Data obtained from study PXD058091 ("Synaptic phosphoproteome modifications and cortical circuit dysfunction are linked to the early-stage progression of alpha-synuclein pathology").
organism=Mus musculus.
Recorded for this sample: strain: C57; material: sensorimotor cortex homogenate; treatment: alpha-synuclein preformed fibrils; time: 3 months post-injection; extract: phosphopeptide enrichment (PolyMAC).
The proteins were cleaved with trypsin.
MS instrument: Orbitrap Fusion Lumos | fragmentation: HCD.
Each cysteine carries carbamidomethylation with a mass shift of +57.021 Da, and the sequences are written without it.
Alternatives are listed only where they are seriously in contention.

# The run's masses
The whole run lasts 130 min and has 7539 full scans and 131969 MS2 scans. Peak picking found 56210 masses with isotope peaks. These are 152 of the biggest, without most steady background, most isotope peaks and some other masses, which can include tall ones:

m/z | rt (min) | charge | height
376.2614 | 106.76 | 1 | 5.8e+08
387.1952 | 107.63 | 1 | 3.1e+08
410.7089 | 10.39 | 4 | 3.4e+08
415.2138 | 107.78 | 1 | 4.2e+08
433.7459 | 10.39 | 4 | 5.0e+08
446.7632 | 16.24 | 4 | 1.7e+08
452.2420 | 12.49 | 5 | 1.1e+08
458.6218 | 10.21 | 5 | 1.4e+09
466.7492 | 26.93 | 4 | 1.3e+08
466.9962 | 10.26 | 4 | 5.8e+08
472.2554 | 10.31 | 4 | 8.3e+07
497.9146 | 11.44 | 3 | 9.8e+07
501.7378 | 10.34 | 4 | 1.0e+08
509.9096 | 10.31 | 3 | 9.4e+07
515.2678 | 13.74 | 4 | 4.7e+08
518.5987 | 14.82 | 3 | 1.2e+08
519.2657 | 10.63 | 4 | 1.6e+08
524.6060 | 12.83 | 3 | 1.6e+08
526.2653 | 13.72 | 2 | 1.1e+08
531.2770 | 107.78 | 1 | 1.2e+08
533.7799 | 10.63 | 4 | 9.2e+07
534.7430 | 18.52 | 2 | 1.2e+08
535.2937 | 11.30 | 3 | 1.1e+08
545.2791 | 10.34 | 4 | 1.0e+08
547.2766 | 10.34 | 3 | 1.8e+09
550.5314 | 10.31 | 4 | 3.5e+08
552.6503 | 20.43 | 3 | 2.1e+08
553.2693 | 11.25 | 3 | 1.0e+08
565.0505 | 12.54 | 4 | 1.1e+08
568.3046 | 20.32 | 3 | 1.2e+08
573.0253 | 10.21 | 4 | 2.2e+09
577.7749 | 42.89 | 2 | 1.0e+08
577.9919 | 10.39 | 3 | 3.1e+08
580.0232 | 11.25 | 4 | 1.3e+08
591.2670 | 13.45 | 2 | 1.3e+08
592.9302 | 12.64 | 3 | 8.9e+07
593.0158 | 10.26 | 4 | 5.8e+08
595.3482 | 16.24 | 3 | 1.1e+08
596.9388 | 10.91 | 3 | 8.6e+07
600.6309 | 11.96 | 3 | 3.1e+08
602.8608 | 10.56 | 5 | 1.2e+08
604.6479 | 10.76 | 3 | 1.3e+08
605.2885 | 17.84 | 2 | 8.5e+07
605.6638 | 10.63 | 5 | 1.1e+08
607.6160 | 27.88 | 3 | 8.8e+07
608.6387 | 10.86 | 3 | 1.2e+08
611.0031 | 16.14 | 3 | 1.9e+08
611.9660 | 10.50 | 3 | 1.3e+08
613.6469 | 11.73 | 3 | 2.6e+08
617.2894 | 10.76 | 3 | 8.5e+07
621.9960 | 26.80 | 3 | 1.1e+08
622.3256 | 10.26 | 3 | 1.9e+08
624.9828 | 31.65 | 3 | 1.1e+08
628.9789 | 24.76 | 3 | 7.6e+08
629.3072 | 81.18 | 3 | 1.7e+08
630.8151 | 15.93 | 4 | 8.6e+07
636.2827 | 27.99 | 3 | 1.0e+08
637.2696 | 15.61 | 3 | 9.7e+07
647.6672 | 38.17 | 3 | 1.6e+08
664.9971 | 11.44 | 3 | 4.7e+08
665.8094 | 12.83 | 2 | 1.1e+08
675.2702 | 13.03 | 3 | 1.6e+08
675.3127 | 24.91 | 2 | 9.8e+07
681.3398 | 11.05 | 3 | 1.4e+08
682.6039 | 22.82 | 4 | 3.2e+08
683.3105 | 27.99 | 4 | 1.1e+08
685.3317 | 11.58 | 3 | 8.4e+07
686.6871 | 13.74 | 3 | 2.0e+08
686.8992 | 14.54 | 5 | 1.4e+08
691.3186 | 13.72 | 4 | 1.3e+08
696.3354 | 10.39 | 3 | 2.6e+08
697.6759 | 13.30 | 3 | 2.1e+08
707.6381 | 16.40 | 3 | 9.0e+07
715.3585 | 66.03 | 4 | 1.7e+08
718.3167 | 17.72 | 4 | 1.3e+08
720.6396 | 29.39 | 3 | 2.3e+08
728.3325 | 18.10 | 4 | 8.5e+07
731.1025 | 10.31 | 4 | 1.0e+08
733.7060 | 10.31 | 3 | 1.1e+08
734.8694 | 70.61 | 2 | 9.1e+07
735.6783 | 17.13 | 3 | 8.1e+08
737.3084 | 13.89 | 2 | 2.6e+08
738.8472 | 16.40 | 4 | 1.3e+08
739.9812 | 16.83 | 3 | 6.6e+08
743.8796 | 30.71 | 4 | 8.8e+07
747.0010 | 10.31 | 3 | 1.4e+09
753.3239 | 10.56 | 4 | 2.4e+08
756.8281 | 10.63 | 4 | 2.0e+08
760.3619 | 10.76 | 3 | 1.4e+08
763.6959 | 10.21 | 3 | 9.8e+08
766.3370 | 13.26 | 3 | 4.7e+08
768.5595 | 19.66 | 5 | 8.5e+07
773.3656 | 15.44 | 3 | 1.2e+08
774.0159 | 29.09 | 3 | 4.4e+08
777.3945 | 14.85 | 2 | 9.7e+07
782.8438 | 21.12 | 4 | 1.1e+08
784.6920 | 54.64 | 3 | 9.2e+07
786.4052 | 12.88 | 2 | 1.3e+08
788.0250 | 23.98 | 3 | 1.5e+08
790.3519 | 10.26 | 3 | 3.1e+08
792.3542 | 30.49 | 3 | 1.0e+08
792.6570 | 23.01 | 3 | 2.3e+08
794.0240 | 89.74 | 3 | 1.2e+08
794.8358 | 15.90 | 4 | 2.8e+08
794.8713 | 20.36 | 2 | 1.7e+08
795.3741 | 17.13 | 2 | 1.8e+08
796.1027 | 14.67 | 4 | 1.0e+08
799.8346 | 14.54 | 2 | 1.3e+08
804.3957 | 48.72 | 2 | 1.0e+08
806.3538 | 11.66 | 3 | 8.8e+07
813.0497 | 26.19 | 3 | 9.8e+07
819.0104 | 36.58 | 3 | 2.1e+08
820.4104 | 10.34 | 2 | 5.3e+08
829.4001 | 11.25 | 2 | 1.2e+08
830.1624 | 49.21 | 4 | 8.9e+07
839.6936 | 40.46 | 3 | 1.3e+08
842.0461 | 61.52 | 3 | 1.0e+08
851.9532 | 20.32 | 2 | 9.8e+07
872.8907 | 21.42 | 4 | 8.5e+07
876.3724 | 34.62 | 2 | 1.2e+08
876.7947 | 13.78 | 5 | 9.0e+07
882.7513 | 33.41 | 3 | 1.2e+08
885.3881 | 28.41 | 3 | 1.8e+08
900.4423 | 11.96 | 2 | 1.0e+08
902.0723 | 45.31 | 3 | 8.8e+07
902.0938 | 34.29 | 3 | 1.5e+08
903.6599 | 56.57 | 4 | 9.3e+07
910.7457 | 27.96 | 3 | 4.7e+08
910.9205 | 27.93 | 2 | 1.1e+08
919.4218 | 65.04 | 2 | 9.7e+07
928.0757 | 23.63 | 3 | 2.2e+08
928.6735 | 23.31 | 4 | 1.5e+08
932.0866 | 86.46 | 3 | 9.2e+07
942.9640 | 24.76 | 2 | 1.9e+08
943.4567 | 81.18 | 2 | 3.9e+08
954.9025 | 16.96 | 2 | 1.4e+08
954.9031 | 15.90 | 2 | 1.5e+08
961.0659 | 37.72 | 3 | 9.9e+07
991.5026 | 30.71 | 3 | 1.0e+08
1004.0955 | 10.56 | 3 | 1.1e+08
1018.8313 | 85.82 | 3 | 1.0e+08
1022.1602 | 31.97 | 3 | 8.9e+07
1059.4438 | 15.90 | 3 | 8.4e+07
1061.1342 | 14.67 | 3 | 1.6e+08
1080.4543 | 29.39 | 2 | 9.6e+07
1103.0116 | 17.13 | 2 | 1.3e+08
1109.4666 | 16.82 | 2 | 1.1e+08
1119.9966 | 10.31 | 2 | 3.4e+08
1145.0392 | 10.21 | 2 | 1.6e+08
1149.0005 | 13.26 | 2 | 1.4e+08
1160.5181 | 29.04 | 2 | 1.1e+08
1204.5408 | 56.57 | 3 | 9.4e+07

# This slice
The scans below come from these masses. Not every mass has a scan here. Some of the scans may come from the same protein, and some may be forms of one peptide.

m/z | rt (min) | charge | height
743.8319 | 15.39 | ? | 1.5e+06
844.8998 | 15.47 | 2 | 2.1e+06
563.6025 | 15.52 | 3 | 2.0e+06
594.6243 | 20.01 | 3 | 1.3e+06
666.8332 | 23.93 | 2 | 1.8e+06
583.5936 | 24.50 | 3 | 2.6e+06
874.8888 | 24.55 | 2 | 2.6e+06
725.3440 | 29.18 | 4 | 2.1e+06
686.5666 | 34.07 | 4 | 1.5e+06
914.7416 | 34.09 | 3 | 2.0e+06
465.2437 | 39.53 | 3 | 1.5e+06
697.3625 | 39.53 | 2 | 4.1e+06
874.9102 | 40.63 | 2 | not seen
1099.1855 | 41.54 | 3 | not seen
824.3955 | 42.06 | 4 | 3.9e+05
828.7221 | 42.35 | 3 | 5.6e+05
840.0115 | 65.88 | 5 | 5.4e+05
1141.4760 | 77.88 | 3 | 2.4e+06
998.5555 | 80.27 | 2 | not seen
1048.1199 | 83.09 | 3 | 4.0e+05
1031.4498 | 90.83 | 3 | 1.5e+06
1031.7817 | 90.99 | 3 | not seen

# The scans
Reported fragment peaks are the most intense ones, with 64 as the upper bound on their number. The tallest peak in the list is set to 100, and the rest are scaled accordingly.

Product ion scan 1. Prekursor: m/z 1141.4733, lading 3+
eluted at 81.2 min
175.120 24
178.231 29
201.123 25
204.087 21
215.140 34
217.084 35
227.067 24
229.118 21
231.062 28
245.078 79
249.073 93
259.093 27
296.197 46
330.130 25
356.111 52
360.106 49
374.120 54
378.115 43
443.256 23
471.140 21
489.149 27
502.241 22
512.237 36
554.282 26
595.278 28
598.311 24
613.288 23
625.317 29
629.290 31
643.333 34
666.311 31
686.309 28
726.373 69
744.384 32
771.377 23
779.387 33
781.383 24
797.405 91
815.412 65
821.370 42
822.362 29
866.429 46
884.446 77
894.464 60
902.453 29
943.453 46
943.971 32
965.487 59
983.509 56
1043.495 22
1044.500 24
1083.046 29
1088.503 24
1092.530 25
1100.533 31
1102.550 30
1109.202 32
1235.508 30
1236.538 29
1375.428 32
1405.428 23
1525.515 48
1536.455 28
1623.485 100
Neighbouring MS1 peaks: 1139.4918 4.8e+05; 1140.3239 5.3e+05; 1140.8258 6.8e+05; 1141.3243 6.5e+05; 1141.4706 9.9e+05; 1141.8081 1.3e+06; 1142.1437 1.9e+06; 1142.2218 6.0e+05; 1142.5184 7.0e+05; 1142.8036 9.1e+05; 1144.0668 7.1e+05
Interpretation: LTVEEATASVSEGGGLQGISMKDS[+79.9663]DEEDEEDD
Chance of being right: 90%
Not ruled out: n/a
Marked peaks: y13 1623.485, y2 249.073, b8-H2O 797.405, internal DE 245.078, b9-H2O 884.446, b7-H2O 726.373, b8 815.412, b10-H2O 983.509, internal DEE 374.120, internal DEE-H2O 356.111, y3-H2O 360.106, y13-H3PO4 1525.515, b3-H2O 296.197, y3 378.115, internal SE 217.084, b2 215.140, b6 643.333, b7 744.384, b6-H2O 625.317, b9 902.453, y12 1536.455, y2-H2O 231.062, internal EE 259.093, y4-H2O 489.149, b5-H2O 554.282, internal TV 201.123, internal EEA 330.130, internal DE-H2O 227.067, y11 1405.428, b4 443.256, internal VE 229.118

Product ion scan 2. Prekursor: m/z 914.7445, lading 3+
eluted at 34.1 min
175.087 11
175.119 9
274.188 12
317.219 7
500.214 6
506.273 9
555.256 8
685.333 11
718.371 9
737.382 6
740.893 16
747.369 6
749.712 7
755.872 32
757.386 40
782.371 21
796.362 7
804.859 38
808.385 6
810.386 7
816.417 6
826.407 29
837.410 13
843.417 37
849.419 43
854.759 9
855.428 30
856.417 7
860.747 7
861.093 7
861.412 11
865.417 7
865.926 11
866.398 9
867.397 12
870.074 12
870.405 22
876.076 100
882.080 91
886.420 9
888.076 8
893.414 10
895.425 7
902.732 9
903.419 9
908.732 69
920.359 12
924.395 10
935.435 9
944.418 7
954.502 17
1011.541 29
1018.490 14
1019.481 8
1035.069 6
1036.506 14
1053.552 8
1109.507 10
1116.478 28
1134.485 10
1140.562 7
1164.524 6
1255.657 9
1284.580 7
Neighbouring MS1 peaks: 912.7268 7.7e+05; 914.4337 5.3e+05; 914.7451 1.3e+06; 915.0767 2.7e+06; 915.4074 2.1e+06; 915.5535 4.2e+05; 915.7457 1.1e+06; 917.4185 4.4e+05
Interpretation: KS[+79.9663]S[+79.9663]SSVHLM[+15.9949]EPQTTVVHNATDGIK
Chance of being right: 25%
Not ruled out: KS[+79.9663]SSS[+79.9663]VHLM[+15.9949]EPQTTVVHNATDGIK, 20%; KS[+79.9663]SS[+79.9663]SVHLM[+15.9949]EPQTTVVHNATDGIK, 15%; KSSS[+79.9663]S[+79.9663]VHLM[+15.9949]EPQTTVVHNATDGIK, 10%
Localization is not certain.
Marked peaks (top candidate): prec-H3PO4(3+) 882.080, prec-H2O(3+) 908.732, y8 855.428, y16-NH3(2+) 870.405, y9 954.502, y14(2+) 740.893, y8-H2O 837.410, prec-CH4SO(3+) 893.414, y7 718.371, y12 1255.657, y10 1053.552, y21(2+) 1140.562, b16-H3PO4(2+) 895.425, y3 317.219, b16(2+) 944.418, b21-H3PO4(2+) 1164.524

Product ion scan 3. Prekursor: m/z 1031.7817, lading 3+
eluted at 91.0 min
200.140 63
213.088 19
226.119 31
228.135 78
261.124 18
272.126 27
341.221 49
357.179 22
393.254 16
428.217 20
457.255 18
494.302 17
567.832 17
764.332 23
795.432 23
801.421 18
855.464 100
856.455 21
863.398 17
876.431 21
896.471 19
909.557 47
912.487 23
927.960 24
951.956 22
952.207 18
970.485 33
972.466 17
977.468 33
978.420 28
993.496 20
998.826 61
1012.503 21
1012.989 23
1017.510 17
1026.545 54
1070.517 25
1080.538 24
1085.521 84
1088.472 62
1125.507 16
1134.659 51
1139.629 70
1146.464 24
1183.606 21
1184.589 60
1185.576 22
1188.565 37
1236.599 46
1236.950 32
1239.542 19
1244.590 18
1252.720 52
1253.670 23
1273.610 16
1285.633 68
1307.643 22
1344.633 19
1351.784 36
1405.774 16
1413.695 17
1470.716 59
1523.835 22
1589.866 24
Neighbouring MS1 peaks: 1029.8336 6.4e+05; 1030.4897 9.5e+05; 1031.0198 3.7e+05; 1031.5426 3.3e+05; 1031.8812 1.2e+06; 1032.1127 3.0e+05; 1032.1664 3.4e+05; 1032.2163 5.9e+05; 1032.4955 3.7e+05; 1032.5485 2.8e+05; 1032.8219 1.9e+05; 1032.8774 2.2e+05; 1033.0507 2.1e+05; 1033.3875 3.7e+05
Interpretation: NLEAPYIPDVSS[+79.9663]PSDTSNFDVDDDMLR as its M+1 isotope
Chance of being right: 30%
Not ruled out: NLEAPYIPDVSSPSDTS[+79.9663]NFDVDDDMLR as its M+1 isotope, 20%; NLEAPYIPDVS[+79.9663]SPSDTSNFDVDDDMLR as its M+1 isotope, 15%; NLEAPYIPDVSSPS[+79.9663]DTSNFDVDDDMLR as its M+1 isotope, 10%
Localization is not certain.
Marked peaks (top candidate): b2 228.135, a2 200.140, y8 978.420, y20(2+) 1146.464, y6 764.332, b3 357.179, b4 428.217, y10 1239.542, b7 801.421, y7 863.398, y9 1125.507

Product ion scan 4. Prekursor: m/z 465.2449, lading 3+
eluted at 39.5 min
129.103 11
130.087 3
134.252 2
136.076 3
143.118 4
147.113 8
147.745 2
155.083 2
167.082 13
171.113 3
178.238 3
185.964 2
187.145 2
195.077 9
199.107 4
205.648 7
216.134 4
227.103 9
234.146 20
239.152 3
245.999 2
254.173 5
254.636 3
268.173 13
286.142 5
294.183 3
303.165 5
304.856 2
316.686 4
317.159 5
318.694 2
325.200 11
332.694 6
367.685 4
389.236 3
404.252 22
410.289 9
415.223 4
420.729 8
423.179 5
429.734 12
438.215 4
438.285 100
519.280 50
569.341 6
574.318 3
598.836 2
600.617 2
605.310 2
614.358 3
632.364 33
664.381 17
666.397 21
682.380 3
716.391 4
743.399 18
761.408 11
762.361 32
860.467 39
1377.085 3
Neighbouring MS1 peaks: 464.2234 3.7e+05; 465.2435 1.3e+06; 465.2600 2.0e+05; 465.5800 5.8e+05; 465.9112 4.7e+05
Interpretation: VRS[+79.9663]LPEIDGLSK
Chance of being right: 99%
Not ruled out: n/a
Marked peaks: b4-H3PO4 438.285, y5 519.280, y6 632.364, b6 762.361, y4 404.252, y2 234.146, y7-H2O 743.399, b6-H3PO4 664.381, b5-H3PO4(2+) 268.173, y8(2+) 429.734, y1-H2O 129.103, y7 761.408, b3-H3PO4 325.200, internal PE 227.103, y8-H2O(2+) 420.729, y1 147.113, b6-H3PO4(2+) 332.694, b3 423.179, internal IDG 286.142, b5(2+) 317.159, internal PE-CO 199.107, y2-H2O 216.134, internal GL-CO 143.118, y6(2+) 316.686, b7-H3PO4(2+) 389.236, internal GL 171.113, y6-H2O 614.358, y1-NH3 130.087, b2-NH3 239.152, y11-H3PO4(2+) 598.836

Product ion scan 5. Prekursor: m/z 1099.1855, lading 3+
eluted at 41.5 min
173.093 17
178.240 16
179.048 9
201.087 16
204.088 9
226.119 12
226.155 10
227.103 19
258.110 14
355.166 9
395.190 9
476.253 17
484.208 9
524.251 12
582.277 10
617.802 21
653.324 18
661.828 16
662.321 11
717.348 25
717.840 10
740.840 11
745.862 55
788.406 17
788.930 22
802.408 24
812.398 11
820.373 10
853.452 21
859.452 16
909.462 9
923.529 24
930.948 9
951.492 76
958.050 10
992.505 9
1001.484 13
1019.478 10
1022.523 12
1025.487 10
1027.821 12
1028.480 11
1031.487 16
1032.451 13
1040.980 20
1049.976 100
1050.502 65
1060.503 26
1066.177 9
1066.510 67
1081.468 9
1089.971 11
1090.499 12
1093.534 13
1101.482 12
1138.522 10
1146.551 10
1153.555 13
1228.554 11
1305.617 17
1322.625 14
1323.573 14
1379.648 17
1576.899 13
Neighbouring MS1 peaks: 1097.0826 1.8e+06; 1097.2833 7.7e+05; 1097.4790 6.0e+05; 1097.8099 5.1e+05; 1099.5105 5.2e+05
Interpretation: RQQHEQLNEAAQGILTGPGDMS[+79.9663]PSASQVHK as its M+1 isotope
Chance of being right: 90%
Not ruled out: n/a
Marked peaks: y21(2+) 1066.510, b13(2+) 745.862, b12(2+) 717.348, b14(2+) 802.408, b10(2+) 617.802, y8 853.452, b11(2+) 653.324, b11 1305.617, y14-H3PO4 1379.648, y13-H3PO4 1322.625, y15-H3PO4(2+) 740.840, b9-NH3 1146.551, b9(2+) 582.277, b6-H2O(2+) 395.190, prec-H3PO4(3+) 1066.177, b16(2+) 909.462

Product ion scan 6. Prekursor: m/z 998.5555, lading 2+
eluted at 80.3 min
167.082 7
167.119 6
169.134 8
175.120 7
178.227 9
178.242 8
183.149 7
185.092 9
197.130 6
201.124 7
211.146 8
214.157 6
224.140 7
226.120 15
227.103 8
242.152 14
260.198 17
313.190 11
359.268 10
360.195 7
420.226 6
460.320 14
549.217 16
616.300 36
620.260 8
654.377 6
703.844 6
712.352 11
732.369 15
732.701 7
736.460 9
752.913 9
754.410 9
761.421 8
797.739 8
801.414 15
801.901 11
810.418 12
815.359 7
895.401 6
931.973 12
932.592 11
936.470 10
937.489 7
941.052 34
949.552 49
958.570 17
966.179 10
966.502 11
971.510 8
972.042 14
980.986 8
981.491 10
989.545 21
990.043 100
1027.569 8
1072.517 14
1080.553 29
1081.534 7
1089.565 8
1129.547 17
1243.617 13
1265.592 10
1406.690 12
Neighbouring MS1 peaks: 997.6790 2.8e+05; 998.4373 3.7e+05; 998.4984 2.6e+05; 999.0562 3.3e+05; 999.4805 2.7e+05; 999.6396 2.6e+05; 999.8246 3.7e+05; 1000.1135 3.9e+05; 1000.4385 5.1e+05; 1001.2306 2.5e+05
Interpretation: QILSADLRS[+79.9663]PVYLTVLK
Chance of being right: 65%
Not ruled out: QILS[+79.9663]ADLRSPVYLTVLK, 25%
Localization is not certain.
Marked peaks (top candidate): prec-NH3(2+) 990.043, prec-H3PO4(2+) 949.552, prec-H2O(2+) 989.545, y2 260.198, y4 460.320, b2 242.152, b11-NH3 1243.617, b14-H2O(2+) 810.418, b12-NH3 1406.690, y8 932.592, b12(2+) 712.352, y3 359.268, y6 736.460, internal PVY 360.195, b2-H2O 224.140, a2 214.157, b12-NH3(2+) 703.844

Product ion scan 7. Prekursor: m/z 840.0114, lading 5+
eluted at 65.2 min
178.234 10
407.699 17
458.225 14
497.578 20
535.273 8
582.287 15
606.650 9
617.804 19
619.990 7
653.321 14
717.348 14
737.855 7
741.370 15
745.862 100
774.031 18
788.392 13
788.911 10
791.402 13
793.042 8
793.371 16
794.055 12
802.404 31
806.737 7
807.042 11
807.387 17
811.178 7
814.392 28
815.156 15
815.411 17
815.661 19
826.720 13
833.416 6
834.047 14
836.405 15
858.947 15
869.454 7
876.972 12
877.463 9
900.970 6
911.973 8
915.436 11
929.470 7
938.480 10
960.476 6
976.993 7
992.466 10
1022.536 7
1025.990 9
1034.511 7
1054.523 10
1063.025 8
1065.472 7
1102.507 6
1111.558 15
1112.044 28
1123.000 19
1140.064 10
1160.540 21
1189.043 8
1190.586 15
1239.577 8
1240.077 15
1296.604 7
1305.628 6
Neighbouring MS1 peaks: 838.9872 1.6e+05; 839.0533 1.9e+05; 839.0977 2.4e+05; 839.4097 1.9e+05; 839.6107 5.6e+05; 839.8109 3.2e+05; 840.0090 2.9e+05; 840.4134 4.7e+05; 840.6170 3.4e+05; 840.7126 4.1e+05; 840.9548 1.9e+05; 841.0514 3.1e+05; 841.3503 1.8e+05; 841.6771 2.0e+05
Interpretation: RQQHEQLNEAAQGILTGPGDMS[+79.9663]PSASQVHKDLQSISQK as its M+2 isotope
Chance of being right: 80%
Not ruled out: n/a
Marked peaks: b13(2+) 745.862, b14(2+) 802.404, y21(2+) 1160.540, b13(3+) 497.578, b10(2+) 617.804, y21(3+) 774.031, b6 807.387, y22(3+) 13C 793.371, b15(2+) 858.947, y21-H3PO4(2+) 1111.558, y23-H3PO4(2+) 1190.586, b9(2+) 582.287, y23(2+) 13C 1240.077, b12(2+) 717.348, b11(2+) 653.321, y23(3+) 826.720, y16(2+) 876.972, y22-H3PO4(2+) 1140.064, b16(3+) 606.650, y18(2+) 1025.990, b14(3+) 535.273, y23(2+) 1239.577, y20-H3PO4(2+) 1063.025, y22(2+) 1189.043, y22(3+) 793.042, b17-NH3(2+) 929.470, y18-H3PO4(2+) 976.993, b8 1034.511, y17(2+) 960.476, b11 1305.628

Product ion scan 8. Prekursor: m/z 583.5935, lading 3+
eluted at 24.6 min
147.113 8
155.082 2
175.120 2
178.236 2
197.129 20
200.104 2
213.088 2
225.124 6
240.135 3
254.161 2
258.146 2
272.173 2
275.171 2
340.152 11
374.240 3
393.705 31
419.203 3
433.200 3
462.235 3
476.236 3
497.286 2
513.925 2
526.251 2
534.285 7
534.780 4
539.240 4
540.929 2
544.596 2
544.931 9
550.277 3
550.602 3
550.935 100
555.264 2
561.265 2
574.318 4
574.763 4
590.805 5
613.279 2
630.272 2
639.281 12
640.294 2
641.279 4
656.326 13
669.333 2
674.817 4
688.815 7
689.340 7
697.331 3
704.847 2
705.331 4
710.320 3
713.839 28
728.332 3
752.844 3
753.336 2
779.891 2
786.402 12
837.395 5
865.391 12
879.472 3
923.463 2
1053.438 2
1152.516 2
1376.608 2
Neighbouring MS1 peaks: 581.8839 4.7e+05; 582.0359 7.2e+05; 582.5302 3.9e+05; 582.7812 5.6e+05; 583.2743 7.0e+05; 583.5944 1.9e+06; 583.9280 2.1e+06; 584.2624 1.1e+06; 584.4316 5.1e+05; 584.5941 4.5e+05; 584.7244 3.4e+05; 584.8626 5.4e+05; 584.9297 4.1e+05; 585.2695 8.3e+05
Interpretation: [+42.0106]-S[+79.9663]LDMKEHPDAEVQK
Chance of being right: 99%
Not ruled out: n/a
Marked peaks: prec-H3PO4(3+) 550.935, y7(2+) 393.705, y12(2+) 713.839, y11(2+) 656.326, b11-H3PO4(2+) 639.281, y7 786.402, b7-H3PO4 865.391, b3-H3PO4 340.152, y1 147.113, y6 689.340, b12-H3PO4(2+) 688.815, b2-H3PO4 225.124, y10(2+) 590.805, b10-H3PO4(2+) 574.763, y5 574.318, b9-H3PO4(2+) 539.240, y12-NH3(2+) 705.331, b13-H3PO4(2+) 752.844, b7-H3PO4(2+) 433.200, b6-H3PO4 728.332, y8(2+) 462.235, y3 374.240, y2 275.171, y2-NH3 258.146, y8 923.463, y13(3+) 513.925, internal PD 213.088, internal PDAEVQ 640.294, b12-H3PO4 1376.608

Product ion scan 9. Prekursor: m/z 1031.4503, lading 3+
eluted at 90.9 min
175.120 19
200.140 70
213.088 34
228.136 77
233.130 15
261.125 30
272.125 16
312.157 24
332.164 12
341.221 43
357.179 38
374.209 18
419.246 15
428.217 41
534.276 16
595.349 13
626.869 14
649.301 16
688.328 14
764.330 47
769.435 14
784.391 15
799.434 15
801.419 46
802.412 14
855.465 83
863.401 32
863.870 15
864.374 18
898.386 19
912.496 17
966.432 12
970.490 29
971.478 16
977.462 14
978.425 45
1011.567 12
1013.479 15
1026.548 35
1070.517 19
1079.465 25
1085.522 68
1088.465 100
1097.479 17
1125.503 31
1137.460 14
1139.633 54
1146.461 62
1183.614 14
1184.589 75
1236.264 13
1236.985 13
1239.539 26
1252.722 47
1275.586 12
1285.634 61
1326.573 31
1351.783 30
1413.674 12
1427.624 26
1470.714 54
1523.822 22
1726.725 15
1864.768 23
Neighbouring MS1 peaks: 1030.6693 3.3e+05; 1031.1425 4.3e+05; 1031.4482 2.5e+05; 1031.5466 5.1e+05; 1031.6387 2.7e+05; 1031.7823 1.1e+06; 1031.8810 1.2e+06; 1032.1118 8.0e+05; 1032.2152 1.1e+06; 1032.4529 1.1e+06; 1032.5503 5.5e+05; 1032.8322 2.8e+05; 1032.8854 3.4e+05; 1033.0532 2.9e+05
Interpretation: NLEAPYIPDVSS[+79.9663]PSDTSNFDVDDDMLR
Chance of being right: 90%
Not ruled out: NLEAPYIPDVS[+79.9663]SPSDTSNFDVDDDMLR, 5%
Localization is not certain.
Marked peaks (top candidate): b2 228.136, a2 200.140, y20(2+) 1146.461, y6 764.330, b7 801.419, y8 978.425, b4 428.217, b3 357.179, y7 863.401, y9 1125.503, y11 1326.573, y12 1427.624, y10 1239.539, internal PDV 312.157, y1 175.120, y16-H3PO4(2+) 898.386, internal PYI 374.209, y15(2+) 13C 864.374, y20-H3PO4(2+) 1097.479, y5 649.301, y4 534.276, b7-NH3 784.391, y3 419.246, y15(2+) 863.870, y15 1726.725, b6 688.328, y20-H2O(2+) 1137.460, internal APY 332.164
Further peaks fit a co-eluting peptide: NIILEEGKEILVGDVGQTVDDPYTTFVK [z=3] - b3 341.221, y5 595.349, y7 855.465, y8 970.490, b9 1026.548, y9 1085.522, b10 1139.633, y10 1184.589, b11 1252.722, y11 1285.634, y13 1470.714

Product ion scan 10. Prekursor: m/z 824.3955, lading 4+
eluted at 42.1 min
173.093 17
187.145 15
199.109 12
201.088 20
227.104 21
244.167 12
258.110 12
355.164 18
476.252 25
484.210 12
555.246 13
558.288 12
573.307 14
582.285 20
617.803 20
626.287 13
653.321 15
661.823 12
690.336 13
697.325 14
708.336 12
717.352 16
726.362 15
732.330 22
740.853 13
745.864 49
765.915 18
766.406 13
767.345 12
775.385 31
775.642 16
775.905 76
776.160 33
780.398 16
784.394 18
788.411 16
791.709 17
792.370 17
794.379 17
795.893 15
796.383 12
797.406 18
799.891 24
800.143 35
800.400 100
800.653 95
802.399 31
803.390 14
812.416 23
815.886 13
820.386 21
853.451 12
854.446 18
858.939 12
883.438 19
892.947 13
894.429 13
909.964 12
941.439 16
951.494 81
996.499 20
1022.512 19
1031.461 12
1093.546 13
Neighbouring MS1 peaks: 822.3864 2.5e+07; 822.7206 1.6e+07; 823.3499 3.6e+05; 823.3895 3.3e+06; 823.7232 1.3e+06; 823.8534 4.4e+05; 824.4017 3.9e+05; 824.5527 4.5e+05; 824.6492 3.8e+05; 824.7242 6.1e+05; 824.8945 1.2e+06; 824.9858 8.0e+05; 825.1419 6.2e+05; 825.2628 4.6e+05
Interpretation: RQQHEQLNEAAQGILTGPGDMS[+79.9663]PSASQVHK
Chance of being right: 85%
Not ruled out: n/a
Marked peaks: prec-H3PO4(4+) 13C2 800.400, prec-H3PO4(4+) 13C3 800.653, b13(2+) 745.864, prec-H3PO4(4+) 13C 800.143, b14(2+) 802.399, prec-H3PO4(4+) 799.891, b10(2+) 617.803, b9(2+) 582.285, y16-H3PO4(2+) 797.406, y23(3+) 792.370, b12(2+) 717.352, b11(2+) 653.321, y15-H3PO4(2+) 740.853, y14-H3PO4(2+) 690.336, y8 853.451, y13-H3PO4(2+) 661.823, b12-H2O(2+) 708.336, b15(2+) 858.939

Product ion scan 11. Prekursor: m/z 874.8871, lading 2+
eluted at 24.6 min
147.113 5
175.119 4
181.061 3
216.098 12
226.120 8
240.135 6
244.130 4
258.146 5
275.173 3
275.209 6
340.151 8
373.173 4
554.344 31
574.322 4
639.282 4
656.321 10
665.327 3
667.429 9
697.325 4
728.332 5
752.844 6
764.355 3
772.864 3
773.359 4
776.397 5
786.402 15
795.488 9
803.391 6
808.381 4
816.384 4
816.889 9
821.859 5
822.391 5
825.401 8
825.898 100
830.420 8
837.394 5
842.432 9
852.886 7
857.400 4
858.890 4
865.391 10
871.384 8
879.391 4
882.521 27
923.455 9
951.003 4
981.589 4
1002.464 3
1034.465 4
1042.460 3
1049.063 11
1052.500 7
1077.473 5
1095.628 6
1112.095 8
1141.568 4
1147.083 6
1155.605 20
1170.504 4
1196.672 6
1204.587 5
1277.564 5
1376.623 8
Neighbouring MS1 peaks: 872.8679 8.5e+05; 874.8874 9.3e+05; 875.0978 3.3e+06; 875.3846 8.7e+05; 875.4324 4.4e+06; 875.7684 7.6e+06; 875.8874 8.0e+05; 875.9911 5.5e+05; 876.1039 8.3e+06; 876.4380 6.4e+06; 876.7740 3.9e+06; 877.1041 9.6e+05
Same neutral mass as scan 8, in a different charge state and at about the same time. Shared peaks include that scan's y1, y2, y5, y7, y8 and y11(2+).
Interpretation: [+42.0106]-S[+79.9663]LDMKEHPDAEVQK
Chance of being right: 99%
Not ruled out: n/a
Marked peaks: prec-H3PO4(2+) 825.898, y7 786.402, y11(2+) 656.321, b7-H3PO4 865.391, y8 923.455, b3-H3PO4 340.151, b12-H3PO4 1376.623, y9 1052.500, b13-H3PO4(2+) 752.844, b11-H3PO4 1277.564, y2-NH3 258.146, y1 147.113, b6-H3PO4 728.332, b9-H3PO4 1077.473, b11-H3PO4(2+) 639.282, y5 574.322, y2 275.173

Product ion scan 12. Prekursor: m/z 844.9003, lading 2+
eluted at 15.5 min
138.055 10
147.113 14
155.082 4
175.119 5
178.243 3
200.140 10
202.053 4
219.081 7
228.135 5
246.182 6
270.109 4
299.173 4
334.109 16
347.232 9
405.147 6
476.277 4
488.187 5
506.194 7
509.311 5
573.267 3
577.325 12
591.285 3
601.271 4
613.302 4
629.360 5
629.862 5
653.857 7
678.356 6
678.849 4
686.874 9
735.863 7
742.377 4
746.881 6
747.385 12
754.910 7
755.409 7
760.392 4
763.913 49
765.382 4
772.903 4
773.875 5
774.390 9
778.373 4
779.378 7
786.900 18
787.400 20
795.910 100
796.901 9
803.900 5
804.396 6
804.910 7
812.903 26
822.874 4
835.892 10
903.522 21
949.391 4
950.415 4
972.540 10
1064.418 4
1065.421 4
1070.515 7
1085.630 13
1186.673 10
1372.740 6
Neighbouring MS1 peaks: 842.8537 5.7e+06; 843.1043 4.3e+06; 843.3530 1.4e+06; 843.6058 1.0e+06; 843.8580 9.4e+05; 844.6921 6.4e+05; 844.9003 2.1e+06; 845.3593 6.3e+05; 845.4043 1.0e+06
Interpretation: AM[+15.9949]DATLS[+79.9663]PTKTETVK
Chance of being right: 99%
Not ruled out: n/a
Marked peaks: prec-H3PO4(2+) 795.910, prec-CH4SO(2+) 812.903, y8 903.522, b3 334.109, y1 147.113, y10-H3PO4 1085.630, y5 577.325, y11-H3PO4 1186.673, prec-H2O(2+) 835.892, y9-H3PO4 972.540, y13-H3PO4(2+) 686.874, y3 347.232, y9 1070.515, y13(2+) 735.863, b2 219.081, b5 506.194, y12(2+) 678.356, y13-H3PO4 1372.740, b4 405.147, y2 246.182, y12-H3PO4(2+) 13C 629.862, b5-H2O 488.187, y12-H3PO4(2+) 629.360, y14-H3PO4(2+) 760.392, b3-CH4SO 270.109, y4 476.277, b2-CH4SO 155.082, b6-H2O 601.271

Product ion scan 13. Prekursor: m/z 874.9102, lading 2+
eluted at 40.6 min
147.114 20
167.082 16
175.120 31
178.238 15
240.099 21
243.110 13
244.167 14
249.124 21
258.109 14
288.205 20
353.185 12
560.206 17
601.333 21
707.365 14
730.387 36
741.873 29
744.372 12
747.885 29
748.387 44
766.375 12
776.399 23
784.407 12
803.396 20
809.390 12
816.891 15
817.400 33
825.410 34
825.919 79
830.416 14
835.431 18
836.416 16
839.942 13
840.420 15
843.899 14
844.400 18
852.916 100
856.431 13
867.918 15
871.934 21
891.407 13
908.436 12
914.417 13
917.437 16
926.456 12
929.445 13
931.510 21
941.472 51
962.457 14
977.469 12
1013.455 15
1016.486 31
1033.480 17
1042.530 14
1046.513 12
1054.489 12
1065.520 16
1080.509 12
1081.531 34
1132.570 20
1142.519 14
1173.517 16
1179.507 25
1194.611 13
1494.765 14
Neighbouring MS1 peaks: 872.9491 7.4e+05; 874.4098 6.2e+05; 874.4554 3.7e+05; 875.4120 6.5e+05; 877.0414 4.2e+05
Interpretation: none found

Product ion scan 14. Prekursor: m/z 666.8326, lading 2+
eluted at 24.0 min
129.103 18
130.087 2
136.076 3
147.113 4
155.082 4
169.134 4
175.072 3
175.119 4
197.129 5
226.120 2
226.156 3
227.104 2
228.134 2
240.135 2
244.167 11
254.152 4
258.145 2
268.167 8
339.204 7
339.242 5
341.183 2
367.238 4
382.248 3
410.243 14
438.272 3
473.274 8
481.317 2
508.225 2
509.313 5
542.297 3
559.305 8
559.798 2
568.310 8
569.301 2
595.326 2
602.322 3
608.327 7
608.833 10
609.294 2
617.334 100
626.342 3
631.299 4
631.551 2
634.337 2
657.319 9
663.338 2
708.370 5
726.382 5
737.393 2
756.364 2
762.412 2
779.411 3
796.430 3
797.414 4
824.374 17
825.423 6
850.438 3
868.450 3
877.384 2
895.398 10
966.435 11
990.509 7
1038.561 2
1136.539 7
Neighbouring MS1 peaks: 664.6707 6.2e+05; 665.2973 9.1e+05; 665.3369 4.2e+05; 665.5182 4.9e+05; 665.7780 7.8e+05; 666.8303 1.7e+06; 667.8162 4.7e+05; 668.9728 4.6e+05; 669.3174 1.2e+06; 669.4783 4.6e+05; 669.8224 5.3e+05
Interpretation: VPGLAAPSS[+79.9663]PTQK
Chance of being right: 90%
Not ruled out: VPGLAAPS[+79.9663]SPTQK, 10%
Localization is not certain.
Marked peaks (top candidate): y1-H2O 129.103, internal PGLAA 410.243, y9 966.435, y8 895.398, y4 473.274, y12-H3PO4(2+) 568.310, internal PGL 268.167, internal PGLA 339.204, y11 1136.539, y7-H3PO4 726.382, a4 339.242, b6 509.313, b2 197.129, y1 147.113, b4 367.238, a2 169.134, b3 254.152, y8-H3PO4 797.414, y5-H3PO4 542.297, b5 438.272, y9-H3PO4 868.450, a3 226.156, internal AAP 240.135, a6 481.317, y8-H2O 877.384, b9-H3PO4 762.412, y1-NH3 130.087, y2-NH3 258.145, y11-H3PO4 1038.561

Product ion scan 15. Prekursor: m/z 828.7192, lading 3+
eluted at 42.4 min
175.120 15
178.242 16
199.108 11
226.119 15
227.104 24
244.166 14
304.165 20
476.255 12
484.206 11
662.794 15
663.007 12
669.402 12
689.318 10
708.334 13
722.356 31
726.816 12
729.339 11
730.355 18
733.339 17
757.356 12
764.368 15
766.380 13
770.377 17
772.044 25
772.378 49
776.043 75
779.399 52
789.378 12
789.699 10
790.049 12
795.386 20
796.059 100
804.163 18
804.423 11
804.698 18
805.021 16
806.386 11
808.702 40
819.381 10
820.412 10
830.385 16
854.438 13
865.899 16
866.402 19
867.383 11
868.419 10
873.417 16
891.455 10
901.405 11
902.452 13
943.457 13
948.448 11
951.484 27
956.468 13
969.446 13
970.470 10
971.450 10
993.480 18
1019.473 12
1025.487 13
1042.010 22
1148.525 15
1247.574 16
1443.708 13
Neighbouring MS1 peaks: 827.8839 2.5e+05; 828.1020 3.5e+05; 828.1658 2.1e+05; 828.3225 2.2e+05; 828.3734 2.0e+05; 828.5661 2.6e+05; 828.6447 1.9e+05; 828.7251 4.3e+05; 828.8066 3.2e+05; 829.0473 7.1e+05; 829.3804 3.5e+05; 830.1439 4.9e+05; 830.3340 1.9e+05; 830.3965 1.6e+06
Interpretation: ARYPS[+79.9663]GSEIPVVEDEEKVDER
Chance of being right: 45%
Not ruled out: ARYPSGS[+79.9663]EIPVVEDEEKVDER, 45%
Localization is not certain.
Marked peaks (top candidate): prec-H3PO4(3+) 796.059, y12(2+) 722.356, b19-H3PO4(2+) 1042.010, y2 304.165, y13-NH3(2+) 770.377, b13(2+) 733.339, b8-H3PO4 830.385, y10 1247.574, y9 1148.525, y1 175.120, b9-H3PO4 943.457, y12 1443.708, y8 1019.473, b15-H3PO4(2+) 806.386

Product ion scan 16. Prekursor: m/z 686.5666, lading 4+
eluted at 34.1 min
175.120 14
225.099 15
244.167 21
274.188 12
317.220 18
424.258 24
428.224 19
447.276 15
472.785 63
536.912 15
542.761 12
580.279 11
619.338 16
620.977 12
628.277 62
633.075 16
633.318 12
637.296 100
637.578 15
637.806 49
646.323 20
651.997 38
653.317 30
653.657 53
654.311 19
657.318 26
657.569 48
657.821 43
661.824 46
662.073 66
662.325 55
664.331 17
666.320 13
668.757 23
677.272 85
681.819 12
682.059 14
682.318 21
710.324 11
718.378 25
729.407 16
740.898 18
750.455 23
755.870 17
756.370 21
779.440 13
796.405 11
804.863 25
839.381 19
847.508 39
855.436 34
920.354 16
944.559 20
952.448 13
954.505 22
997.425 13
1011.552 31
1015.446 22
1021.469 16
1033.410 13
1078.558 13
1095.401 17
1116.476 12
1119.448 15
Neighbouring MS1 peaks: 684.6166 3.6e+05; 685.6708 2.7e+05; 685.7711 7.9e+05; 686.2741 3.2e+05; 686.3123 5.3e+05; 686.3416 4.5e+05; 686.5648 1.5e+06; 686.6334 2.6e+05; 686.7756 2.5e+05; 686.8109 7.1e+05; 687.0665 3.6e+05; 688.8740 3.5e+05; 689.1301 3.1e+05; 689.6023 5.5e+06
Interpretation: KS[+79.9663]SSSVHLM[+15.9949]EPQT[+79.9663]TVVHNATDGIK as its M+1 isotope
Chance of being right: 15%
Not ruled out: KSSSS[+79.9663]VHLM[+15.9949]EPQT[+79.9663]TVVHNATDGIK as its M+1 isotope, 15%; KS[+79.9663]SSSVHLM[+15.9949]EPQTT[+79.9663]VVHNATDGIK as its M+1 isotope, 10%; KSSSS[+79.9663]VHLM[+15.9949]EPQTT[+79.9663]VVHNATDGIK as its M+1 isotope, 10%
Localization is not certain.
Marked peaks (top candidate): prec-H3PO4(4+) 13C 662.073, prec-H3PO4(4+) 13C2 662.325, prec-H3PO4(4+) 661.824, y8 855.436, y7 718.378, y9 954.505, y8(2+) 428.224, y3 317.220, y12-H3PO4(2+) 619.338, prec-NH3(4+) 682.059, b10-H3PO4(2+) 542.761, y15-H3PO4(2+) 796.405

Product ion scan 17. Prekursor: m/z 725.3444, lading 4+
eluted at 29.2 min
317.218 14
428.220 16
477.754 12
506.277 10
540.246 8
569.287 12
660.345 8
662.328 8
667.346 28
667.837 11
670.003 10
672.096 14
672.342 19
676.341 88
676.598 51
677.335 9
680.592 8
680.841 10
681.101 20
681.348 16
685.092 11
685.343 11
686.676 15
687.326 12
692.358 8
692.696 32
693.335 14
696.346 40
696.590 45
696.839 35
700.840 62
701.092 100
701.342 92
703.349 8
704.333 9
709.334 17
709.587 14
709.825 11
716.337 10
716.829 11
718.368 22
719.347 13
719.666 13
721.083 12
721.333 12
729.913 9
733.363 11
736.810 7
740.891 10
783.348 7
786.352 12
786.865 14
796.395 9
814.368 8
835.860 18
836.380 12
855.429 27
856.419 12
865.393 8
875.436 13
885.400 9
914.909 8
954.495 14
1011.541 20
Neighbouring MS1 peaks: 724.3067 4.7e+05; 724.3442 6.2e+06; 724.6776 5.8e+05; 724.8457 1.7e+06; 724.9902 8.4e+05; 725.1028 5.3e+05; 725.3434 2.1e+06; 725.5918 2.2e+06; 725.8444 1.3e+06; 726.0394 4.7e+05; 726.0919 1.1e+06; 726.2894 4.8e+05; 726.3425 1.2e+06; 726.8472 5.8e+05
Interpretation: RKS[+79.9663]SSS[+79.9663]VHLM[+15.9949]EPQTTVVHNATDGIK
Chance of being right: 10%
Not ruled out: RKS[+79.9663]SS[+79.9663]SVHLM[+15.9949]EPQTTVVHNATDGIK, 10%; RKSS[+79.9663]S[+79.9663]SVHLM[+15.9949]EPQTTVVHNATDGIK, 10%; RKSSS[+79.9663]S[+79.9663]VHLM[+15.9949]EPQTTVVHNATDGIK, 10%
Localization is not certain.
Marked peaks (top candidate): prec-H3PO4(4+) 13C 701.092, y7-NH3 701.342, prec-H3PO4(4+) 700.840, y8 855.429, y7 718.368, prec-CH4SO(4+) 709.334, y8(2+) 428.220, y3 317.218, prec-CH4SO(4+) 13C 709.587, y9 954.495, prec-NH3(4+) 13C 721.333, y9(2+) 477.754, prec-NH3(4+) 721.083, y14(2+) 740.891, y15-H2O(2+) 796.395, y13(2+) 692.358

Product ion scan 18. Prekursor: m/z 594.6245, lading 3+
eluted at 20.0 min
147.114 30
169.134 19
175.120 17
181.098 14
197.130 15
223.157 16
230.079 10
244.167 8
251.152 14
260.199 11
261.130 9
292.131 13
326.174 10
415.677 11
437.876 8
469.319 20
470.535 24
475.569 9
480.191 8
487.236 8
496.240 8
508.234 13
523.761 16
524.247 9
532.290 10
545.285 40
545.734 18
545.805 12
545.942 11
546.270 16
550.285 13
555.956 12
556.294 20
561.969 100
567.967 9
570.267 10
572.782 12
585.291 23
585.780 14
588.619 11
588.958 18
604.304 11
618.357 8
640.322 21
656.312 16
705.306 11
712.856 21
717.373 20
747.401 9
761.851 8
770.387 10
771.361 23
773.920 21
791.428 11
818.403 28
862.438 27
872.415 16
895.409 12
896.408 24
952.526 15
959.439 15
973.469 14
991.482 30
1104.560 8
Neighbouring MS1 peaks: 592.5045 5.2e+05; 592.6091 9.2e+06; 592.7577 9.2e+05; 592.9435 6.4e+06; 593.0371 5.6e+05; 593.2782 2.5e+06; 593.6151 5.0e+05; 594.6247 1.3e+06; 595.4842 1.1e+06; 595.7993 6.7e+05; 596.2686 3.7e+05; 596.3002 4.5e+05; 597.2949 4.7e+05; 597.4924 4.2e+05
Interpretation: HIS[+79.9663]FHQEQGHQLLK
Chance of being right: 99%
Not ruled out: n/a
Marked peaks: prec-H3PO4(3+) 561.969, y1 147.114, b12-H3PO4(2+) 712.856, y13-H3PO4(2+) 773.920, y12-H3PO4(2+) 717.373, prec-H2O(3+) 13C 588.958, b11-H3PO4(2+) 656.312, a2 223.157, y8 952.526, b2 251.152, b5-H3PO4 604.304, b6(2+) 415.677, prec-H2O(3+) 588.619, y2 260.199, y9-NH3(2+) 532.290, b7(2+) 480.191

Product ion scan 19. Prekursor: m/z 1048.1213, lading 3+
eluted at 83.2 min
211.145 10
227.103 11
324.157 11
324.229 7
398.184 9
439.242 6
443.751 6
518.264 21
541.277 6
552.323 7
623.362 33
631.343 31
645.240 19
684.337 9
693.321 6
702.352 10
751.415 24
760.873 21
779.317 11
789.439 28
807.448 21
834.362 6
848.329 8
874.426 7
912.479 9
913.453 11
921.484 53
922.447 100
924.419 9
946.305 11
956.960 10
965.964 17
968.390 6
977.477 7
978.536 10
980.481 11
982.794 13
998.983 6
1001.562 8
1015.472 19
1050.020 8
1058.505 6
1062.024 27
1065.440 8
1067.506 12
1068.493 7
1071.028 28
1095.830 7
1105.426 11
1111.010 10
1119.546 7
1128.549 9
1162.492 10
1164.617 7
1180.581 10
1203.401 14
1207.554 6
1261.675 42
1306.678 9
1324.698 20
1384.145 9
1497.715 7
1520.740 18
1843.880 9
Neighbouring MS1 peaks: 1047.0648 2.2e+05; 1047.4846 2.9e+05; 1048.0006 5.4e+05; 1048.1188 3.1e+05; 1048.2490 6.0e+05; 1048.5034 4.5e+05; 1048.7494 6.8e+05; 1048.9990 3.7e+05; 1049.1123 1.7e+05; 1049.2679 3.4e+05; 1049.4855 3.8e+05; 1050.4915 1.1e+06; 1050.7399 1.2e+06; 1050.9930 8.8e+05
Interpretation: S[+79.9663]ERSGS[+79.9663]LS[+79.9663]PCPPGDTLPWNLPLHEQK
Chance of being right: 40%
Not ruled out: S[+79.9663]ERS[+79.9663]GSLS[+79.9663]PCPPGDTLPWNLPLHEQK, 40%; SERS[+79.9663]GS[+79.9663]LS[+79.9663]PCPPGDTLPWNLPLHEQK, 10%
Localization is not certain.
Marked peaks (top candidate): y16(2+) 921.484, y10 1261.675, y10(2+) 631.343, y6 751.415, b10-H3PO4 1203.401, b7-H3PO4 779.317, b8-H3PO4 946.305, y8 978.536, internal PWN 398.184, y16-H2O(2+) 912.479, y18(2+) 1050.020, internal LPL 324.229, y9 1164.617, y4 541.277

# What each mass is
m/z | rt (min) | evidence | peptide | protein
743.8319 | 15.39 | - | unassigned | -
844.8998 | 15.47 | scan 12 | AM[+15.9949]DATLS[+79.9663]PTKTETVK | Macf1
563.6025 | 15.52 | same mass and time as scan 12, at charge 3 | AM[+15.9949]DATLS[+79.9663]PTKTETVK | Macf1
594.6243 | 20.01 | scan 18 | HIS[+79.9663]FHQEQGHQLLK | Tpmt
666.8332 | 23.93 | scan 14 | VPGLAAPSS[+79.9663]PTQK (site uncertain) | Ppp6r2
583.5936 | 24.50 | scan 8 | [+42.0106]-S[+79.9663]LDMKEHPDAEVQK | Tpmt
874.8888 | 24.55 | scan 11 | [+42.0106]-S[+79.9663]LDMKEHPDAEVQK | Tpmt
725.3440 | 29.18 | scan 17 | RKS[+79.9663]SSS[+79.9663]VHLM[+15.9949]EPQTTVVHNATDGIK (only a guess) | Camk2g, if the peptide is right
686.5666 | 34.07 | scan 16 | KS[+79.9663]SSSVHLM[+15.9949]EPQT[+79.9663]TVVHNATDGIK as its M+1 isotope (only a guess) | Camk2g, if the peptide is right
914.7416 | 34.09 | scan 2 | KS[+79.9663]S[+79.9663]SSVHLM[+15.9949]EPQTTVVHNATDGIK (only a guess) | Camk2g, if the peptide is right
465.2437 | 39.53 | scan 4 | VRS[+79.9663]LPEIDGLSK | Cadps (or a close relative)
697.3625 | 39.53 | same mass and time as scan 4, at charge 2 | VRS[+79.9663]LPEIDGLSK | Cadps (or a close relative)
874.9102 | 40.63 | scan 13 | unassigned | -
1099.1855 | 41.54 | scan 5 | RQQHEQLNEAAQGILTGPGDMS[+79.9663]PSASQVHK as its M+1 isotope | Macf1
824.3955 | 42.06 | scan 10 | RQQHEQLNEAAQGILTGPGDMS[+79.9663]PSASQVHK | Macf1
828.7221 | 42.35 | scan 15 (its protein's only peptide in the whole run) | ARYPS[+79.9663]GSEIPVVEDEEKVDER (site uncertain) | Svil (or a close relative) (rests on one peptide)
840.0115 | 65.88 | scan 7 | RQQHEQLNEAAQGILTGPGDMS[+79.9663]PSASQVHKDLQSISQK as its M+2 isotope (uncertain) | Macf1, if the peptide is right
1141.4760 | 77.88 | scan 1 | LTVEEATASVSEGGGLQGISMKDS[+79.9663]DEEDEEDD | Cadps
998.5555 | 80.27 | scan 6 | QILSADLRS[+79.9663]PVYLTVLK (site uncertain) | Npepps
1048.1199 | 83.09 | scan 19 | S[+79.9663]ERSGS[+79.9663]LS[+79.9663]PCPPGDTLPWNLPLHEQK (site uncertain) | Macf1
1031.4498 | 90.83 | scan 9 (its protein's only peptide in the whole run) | NLEAPYIPDVSS[+79.9663]PSDTSNFDVDDDMLR (site uncertain) | Cdc42bpb (rests on one peptide)
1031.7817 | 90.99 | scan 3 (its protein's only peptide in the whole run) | NLEAPYIPDVSS[+79.9663]PSDTSNFDVDDDMLR as its M+1 isotope (only a guess) | Cdc42bpb, if the peptide is right (rests on one peptide)

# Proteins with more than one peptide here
- Scans 1 and 4: 2 peptides of Calcium-dependent secretion activator 1 (Cadps, Q80TJ1). These scans cover residues 217-228 and 1324-1355 of its 1355 residues. 1 of the peptides could also come from a close relative.
- Scans 5, 10, 12 and 19: 3 peptides of Microtubule-actin cross-linking factor 1, isoforms 1/2/3/4 (Macf1, Q9QXZ0). These scans cover residues 28-53, 4452-4466 and 4590-4619 of its 7354 residues. Scan 7 may belong here too.
- Scans 8, 11 and 18: 2 peptides of Thiopurine S-methyltransferase (Tpmt, O55060). These scans cover residues 2-15 and 32-45 of its 240 residues.